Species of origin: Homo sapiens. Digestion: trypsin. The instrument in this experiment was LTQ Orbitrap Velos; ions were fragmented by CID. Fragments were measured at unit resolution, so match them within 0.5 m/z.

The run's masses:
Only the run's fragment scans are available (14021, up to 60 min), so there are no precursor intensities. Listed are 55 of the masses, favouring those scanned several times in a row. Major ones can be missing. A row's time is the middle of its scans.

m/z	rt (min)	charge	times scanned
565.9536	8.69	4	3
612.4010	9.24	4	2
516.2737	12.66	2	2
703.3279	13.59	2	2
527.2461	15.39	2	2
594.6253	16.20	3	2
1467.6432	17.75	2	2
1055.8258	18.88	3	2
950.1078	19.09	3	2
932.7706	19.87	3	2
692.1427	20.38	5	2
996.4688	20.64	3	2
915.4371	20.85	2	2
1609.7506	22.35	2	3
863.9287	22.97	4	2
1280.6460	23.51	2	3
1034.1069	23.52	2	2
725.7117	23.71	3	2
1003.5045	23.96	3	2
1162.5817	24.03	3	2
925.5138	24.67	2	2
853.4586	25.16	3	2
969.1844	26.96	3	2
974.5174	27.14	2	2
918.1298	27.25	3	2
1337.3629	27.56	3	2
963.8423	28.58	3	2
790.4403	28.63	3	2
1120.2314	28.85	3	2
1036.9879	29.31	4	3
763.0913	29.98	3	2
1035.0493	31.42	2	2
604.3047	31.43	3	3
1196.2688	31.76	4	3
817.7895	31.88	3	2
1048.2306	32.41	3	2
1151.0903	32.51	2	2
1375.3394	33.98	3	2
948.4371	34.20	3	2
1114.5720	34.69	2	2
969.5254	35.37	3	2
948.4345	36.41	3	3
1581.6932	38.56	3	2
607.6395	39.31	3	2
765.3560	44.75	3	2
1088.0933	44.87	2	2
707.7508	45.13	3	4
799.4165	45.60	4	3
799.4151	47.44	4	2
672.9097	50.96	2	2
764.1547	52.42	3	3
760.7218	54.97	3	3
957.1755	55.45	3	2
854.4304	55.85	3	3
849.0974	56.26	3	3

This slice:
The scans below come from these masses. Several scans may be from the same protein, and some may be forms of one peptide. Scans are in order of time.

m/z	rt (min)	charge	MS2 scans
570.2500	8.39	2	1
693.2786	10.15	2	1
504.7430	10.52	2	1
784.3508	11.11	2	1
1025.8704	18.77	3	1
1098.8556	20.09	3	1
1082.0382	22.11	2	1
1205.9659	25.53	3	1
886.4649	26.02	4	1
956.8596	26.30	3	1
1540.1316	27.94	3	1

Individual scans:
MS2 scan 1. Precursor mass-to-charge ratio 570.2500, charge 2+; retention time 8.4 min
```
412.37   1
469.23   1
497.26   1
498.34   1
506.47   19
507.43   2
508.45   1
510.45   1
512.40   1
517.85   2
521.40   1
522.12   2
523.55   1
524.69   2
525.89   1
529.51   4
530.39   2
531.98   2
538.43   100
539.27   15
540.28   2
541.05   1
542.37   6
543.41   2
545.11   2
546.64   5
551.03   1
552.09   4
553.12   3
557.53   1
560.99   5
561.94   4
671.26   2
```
Peptide call: none found

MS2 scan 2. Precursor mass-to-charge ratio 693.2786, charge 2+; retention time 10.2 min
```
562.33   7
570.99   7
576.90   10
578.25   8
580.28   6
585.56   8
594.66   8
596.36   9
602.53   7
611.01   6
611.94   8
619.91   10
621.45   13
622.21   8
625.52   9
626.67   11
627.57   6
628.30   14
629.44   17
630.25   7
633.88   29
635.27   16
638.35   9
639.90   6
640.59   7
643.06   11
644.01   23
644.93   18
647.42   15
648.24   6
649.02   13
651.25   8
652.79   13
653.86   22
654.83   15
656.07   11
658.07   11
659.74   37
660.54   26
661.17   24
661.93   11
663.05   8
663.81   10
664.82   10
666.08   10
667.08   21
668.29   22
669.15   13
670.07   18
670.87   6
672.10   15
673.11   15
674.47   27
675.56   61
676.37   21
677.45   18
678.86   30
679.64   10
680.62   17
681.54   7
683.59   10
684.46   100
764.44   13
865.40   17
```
Peptide call: QSASM(ox)TSDNADDK (prob. 0.99)
Annotated peaks:
mz,ion
684.46,parent-H2O(2+)
865.40,y8
764.44,y7
562.33,y5

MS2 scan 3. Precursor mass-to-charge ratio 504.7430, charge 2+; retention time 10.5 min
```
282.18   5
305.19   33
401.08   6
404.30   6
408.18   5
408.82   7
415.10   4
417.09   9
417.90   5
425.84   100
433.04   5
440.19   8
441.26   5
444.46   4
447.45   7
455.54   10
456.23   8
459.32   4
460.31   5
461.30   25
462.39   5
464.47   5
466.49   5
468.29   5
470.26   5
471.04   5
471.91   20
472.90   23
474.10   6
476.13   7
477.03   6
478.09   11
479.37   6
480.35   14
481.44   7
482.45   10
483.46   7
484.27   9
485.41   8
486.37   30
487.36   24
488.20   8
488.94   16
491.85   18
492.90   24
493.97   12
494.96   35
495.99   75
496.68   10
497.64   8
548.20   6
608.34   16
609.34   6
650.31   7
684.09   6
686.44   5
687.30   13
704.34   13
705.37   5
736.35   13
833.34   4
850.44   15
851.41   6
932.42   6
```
Peptide call: SANQM(ox)GVSAK (prob. 0.99)
Annotated peaks:
mz,ion
425.84,y8(2+)
495.99,parent-H2O(2+)
305.19,y3
461.30,y5
608.34,y6
850.44,y8
704.34,b7
687.30,b7-NH3
736.35,y7
404.30,y4
548.20,b5
851.41,y8 M+1
609.34,y6 M+1
705.37,b7 M+1
462.39,y5 M+1

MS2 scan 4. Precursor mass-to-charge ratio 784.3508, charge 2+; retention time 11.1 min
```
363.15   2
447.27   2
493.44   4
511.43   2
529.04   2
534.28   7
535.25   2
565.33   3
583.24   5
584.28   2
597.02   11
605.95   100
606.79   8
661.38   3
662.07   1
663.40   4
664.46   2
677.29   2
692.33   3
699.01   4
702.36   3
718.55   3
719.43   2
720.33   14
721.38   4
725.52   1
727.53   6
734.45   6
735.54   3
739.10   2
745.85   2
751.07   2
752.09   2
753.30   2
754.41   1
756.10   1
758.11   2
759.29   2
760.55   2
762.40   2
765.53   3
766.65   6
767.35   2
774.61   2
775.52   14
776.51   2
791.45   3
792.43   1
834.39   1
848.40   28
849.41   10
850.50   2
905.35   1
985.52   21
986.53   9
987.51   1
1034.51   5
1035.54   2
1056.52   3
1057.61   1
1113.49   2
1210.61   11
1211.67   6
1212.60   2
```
Peptide call: GGGGEPGAHGGAESGASGR (prob. 0.99)
Annotated peaks:
mz,ion
605.95,y14(2+)
848.40,y10
985.52,y11
720.33,b9
775.52,parent-H2O(2+)
1210.61,y14
597.02,y14-H2O(2+)
849.41,y10 M+1
986.53,y11 M+1
534.28,y6
727.53,y17(2+)
734.45,y8
1211.67,y14 M+1
583.24,b8
1034.51,b13
493.44,y11(2+)
721.38,b9 M+1
699.01,y16(2+)
663.40,y7
735.54,y8 M+1
1056.52,y12
791.45,y9
565.33,b8-H2O
702.36,b9-H2O
692.33,a9
759.29,b10-H2O
1113.49,y13
529.04,y12(2+)
584.28,b8 M+1
535.25,y6 M+1
1035.54,b13 M+1
664.46,y7 M+1
792.43,y9 M+1
1057.61,y12 M+1

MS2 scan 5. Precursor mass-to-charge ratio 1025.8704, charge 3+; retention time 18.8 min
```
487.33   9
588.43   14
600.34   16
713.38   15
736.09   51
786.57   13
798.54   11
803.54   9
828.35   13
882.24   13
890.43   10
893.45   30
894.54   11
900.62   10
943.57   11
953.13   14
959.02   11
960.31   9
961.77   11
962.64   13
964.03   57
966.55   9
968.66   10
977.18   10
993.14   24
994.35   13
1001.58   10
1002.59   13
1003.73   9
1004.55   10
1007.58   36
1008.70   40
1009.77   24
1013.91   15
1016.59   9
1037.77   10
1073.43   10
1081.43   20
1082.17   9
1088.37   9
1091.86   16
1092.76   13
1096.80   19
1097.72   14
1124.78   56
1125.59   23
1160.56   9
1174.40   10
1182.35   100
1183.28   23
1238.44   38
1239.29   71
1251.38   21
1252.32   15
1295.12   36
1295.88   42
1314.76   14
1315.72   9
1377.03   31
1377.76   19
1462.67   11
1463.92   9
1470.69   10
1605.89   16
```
Peptide call: VSHYIIN(deam)SSGPRPPVPPSPAQPPPGVSPSR (prob. 0.95)
Annotated peaks:
mz,ion
1182.35,y24(2+)
964.03,y28(3+)
1124.78,y23(2+)
736.09,y15(2+)
1295.12,y26(2+)
1377.03,y27(2+)
893.45,y9
1081.43,y22(2+)
600.34,b5
1605.89,b15
713.38,b6
828.35,b7
1002.59,b9
894.54,y9 M+1
900.62,b17(2+)
1470.69,y15
1037.77,y21(2+)
1004.55,y10-NH3
487.33,b4
1003.73,b9 M+1
803.54,b15(2+)

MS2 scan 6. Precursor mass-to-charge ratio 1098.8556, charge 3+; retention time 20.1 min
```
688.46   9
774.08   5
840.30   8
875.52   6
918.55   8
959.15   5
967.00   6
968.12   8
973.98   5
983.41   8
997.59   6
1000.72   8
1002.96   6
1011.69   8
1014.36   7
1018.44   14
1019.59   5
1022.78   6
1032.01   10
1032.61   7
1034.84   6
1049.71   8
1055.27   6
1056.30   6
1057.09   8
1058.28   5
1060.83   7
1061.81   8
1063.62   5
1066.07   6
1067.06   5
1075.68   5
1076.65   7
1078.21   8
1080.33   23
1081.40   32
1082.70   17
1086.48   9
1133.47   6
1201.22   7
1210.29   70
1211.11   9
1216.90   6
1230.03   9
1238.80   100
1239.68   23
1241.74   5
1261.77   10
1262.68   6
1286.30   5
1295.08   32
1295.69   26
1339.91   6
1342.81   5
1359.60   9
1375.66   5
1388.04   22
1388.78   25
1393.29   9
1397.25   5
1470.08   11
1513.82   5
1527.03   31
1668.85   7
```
Peptide call: LQNYGELGPGTTGASSSGAGLHWGGPTQSSAYGK at M+1 (prob. 0.45); else LQNYGELGPGTTGASSSGAGLHWGGPTQ(deam)SSAYGK (prob. 0.30)
Annotated peaks for the leading candidate:
mz,ion
1238.80,y27(2+) or y12
1210.29,y26(2+)
1295.08,y28(2+)
1527.03,y32(2+)
1388.04,y30(2+)
1082.70,y23(2+)
1018.44,y32(3+)
1470.08,y31(2+)
1032.01,y22(2+)
1359.60,b14 or y29(2+)
1230.03,y27-NH3(2+) or y27-H2O(2+)
688.46,y13(2+) or y22(3+)
968.12,y20(2+)
875.52,b8
1375.66,y13

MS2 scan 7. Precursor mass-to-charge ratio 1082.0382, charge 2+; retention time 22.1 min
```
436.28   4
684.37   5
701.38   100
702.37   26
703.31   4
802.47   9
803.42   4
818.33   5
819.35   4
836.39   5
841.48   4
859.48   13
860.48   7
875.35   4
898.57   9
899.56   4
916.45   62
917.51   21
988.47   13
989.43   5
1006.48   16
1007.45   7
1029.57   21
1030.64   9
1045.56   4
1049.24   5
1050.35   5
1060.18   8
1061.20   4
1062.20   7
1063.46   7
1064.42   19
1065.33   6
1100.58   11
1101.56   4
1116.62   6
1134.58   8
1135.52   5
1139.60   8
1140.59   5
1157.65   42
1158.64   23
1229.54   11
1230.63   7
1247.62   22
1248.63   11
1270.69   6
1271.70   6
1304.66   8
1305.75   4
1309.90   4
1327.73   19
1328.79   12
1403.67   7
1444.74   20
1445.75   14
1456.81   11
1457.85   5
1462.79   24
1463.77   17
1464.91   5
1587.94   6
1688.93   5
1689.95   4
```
Peptide call: FGQAATMEGIGAIGGTPPAFNR (prob. 0.99)
Annotated peaks:
mz,ion
701.38,y6
916.45,y9
1157.65,y12
702.37,y6 M+1
1462.79,b16
1158.64,y12 M+1
1247.62,b13
1029.57,y10
917.51,y9 M+1
1444.74,b16-H2O
1327.73,y14
1463.77,b16 M+1
1006.48,b10
1445.75,b16-H2O M+1
859.48,y8
988.47,b10-H2O
1328.79,y14 M+1
1229.54,b13-H2O
1248.63,b13 M+1
1456.81,y15
1100.58,y11
1030.64,y10 M+1
802.47,y7
898.57,y9-H2O
1134.58,b12
1304.66,b14
1139.60,y12-H2O
860.48,y8 M+1
1007.45,b10 M+1
1063.46,b11
1270.69,y13
1271.70,y13 M+1
1587.94,y16
1116.62,b12-H2O
836.39,b8
684.37,y6-NH3
1688.93,y17
1457.85,y15 M+1
818.33,b8-H2O
1135.52,b12 M+1
1689.95,y17 M+1
841.48,y8-H2O
1101.56,y11 M+1
1045.56,b11-H2O
436.28,y3
899.56,y9-H2O M+1
803.42,y7 M+1
875.35,b9-H2O
1305.75,b14 M+1

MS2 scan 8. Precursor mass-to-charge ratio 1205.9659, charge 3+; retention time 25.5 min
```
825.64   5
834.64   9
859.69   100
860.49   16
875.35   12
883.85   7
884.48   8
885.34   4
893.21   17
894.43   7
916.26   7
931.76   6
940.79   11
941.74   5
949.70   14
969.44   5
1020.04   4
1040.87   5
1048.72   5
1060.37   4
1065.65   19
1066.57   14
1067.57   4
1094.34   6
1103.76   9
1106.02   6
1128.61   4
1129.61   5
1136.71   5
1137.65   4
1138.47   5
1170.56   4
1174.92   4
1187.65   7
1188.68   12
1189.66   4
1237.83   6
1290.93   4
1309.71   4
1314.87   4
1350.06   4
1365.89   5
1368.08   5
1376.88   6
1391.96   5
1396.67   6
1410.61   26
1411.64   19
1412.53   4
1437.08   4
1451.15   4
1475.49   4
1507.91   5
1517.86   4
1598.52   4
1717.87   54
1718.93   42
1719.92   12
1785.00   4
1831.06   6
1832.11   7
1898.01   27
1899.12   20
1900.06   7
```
Peptide call: MPIEIEQKPAQFATTVLPPIPANSFQLESDFR at M+1 (prob. 0.65); else MPIEIEQKPAQFATTVLPPIPAN(deam)SFQLESDFR (prob. 0.15)
Annotated peaks for the leading candidate:
mz,ion
859.69,y15(2+)
1717.87,y15
1718.93,y15 M+1
1898.01,b17
1410.61,y12
1899.12,b17 M+1
1411.64,y12 M+1
893.21,b16(2+)
949.70,b17(2+)
940.79,b17-H2O(2+)
834.64,b15-H2O(2+)
1832.11,y16 M+1
1831.06,y16
969.44,b8
1785.00,b16
1128.61,y9

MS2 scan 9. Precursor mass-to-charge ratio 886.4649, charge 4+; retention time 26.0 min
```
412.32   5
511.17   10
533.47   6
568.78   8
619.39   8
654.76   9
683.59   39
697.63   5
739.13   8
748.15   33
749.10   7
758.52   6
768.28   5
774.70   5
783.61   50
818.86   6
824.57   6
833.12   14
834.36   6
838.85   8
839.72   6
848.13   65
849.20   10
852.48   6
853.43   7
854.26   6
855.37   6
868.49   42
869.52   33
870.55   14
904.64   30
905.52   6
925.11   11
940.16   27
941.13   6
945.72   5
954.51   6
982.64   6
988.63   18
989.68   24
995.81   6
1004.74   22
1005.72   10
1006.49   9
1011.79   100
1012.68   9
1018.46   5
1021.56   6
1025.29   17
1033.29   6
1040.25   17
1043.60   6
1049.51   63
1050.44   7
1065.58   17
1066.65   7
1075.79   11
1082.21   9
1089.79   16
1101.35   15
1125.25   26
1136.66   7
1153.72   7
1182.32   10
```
Peptide call: LVDISYGGENGFNQAIELSTEVLSN(deam)VKFIQEK (prob. 0.40); else LVDISYGGENGFNQAIELSTEVLSNVKFIQ(deam)EK (prob. 0.10)
Annotated peaks for the leading candidate:
mz,ion
783.61,b15(2+)
868.49,y15(2+)
748.15,b7 or b14(2+)
904.64,b17(2+)
989.68,y17(2+)
1004.74,b19(2+)
988.63,y8-H2O
1025.29,y18(2+)

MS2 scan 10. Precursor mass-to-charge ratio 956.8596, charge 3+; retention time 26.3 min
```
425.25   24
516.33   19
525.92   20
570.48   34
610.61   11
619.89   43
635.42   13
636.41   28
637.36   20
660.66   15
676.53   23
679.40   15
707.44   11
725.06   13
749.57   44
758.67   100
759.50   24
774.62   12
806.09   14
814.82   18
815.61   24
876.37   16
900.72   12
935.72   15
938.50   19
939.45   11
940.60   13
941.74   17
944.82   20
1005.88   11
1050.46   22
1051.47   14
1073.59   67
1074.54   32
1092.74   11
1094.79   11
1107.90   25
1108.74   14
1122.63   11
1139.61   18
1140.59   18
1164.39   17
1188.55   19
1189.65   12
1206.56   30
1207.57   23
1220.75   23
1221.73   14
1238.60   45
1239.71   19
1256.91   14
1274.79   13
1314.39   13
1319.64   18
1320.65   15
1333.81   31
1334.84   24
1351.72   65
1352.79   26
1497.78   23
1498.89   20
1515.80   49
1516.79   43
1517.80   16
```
Peptide call: unassigned

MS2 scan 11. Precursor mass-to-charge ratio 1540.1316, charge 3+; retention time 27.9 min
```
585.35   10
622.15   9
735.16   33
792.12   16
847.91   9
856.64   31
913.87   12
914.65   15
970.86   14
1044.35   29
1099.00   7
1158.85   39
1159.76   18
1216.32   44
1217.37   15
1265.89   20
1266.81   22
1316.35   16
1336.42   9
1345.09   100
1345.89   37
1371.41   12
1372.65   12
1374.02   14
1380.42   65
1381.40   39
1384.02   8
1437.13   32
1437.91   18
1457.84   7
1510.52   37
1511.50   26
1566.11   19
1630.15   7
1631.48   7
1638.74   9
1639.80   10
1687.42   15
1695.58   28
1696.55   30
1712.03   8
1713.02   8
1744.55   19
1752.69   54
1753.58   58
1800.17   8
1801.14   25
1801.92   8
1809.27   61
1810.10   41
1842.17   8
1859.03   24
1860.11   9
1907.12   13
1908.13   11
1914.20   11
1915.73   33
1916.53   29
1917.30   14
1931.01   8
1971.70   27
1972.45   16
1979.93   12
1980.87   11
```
Peptide call: TNIAFLQNVLNNQQFLAGTVDTQFIDENPELFQ(deam)LRPAQNR (prob. 0.15); else TNIAFLQNVLNNQ(deam)QFLAGTVDTQFIDENPELFQLRPAQNR (prob. 0.15); else TNIAFLQNVLNNQQ(deam)FLAGTVDTQFIDENPELFQLRPAQNR (prob. 0.15); else TNIAFLQNVLNNQQFLAGTVDTQFIDEN(deam)PELFQLRPAQNR (prob. 0.10)
Annotated peaks for the leading candidate:
mz,ion
1345.09,y23(2+)
1380.42,y24(2+)
1809.27,y31(2+)
1752.69,y30(2+)
1216.32,y20(2+)
1510.52,y26(2+)
1915.73,y33(2+)
1437.13,y25(2+)
1859.03,b16 or y32(2+)
914.65,y15(2+)
1907.12,y33-H2O(2+)
1979.93,y34(2+)
1372.65,y11
585.35,y5
1638.74,y28(2+)
1842.17,b16-NH3

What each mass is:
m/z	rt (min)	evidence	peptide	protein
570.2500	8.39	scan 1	unknown	-
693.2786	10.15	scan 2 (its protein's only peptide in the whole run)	QSASM(ox)TSDNADDK	ATG4C (rests on one peptide)
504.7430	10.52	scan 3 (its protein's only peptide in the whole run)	SANQM(ox)GVSAK	MED27 (rests on one peptide)
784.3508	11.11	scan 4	GGGGEPGAHGGAESGASGR	ZNF703
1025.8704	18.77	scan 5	VSHYIIN(deam)SSGPRPPVPPSPAQPPPGVSPSR	CRK
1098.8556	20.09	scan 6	LQNYGELGPGTTGASSSGAGLHWGGPTQSSAYGK at M+1 (only a guess)	CDK12, if the peptide is right
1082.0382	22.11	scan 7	FGQAATMEGIGAIGGTPPAFNR	NONO
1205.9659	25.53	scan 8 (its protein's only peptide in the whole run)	MPIEIEQKPAQFATTVLPPIPANSFQLESDFR at M+1 (uncertain)	RPAP3, if the peptide is right (rests on one peptide)
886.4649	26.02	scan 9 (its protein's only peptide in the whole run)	LVDISYGGENGFNQAIELSTEVLSN(deam)VKFIQEK (only a guess)	ETF1, if the peptide is right (rests on one peptide)
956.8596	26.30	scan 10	unknown	-
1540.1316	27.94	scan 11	TNIAFLQNVLNNQQFLAGTVDTQFIDENPELFQ(deam)LRPAQNR (only a guess)	PC, if the peptide is right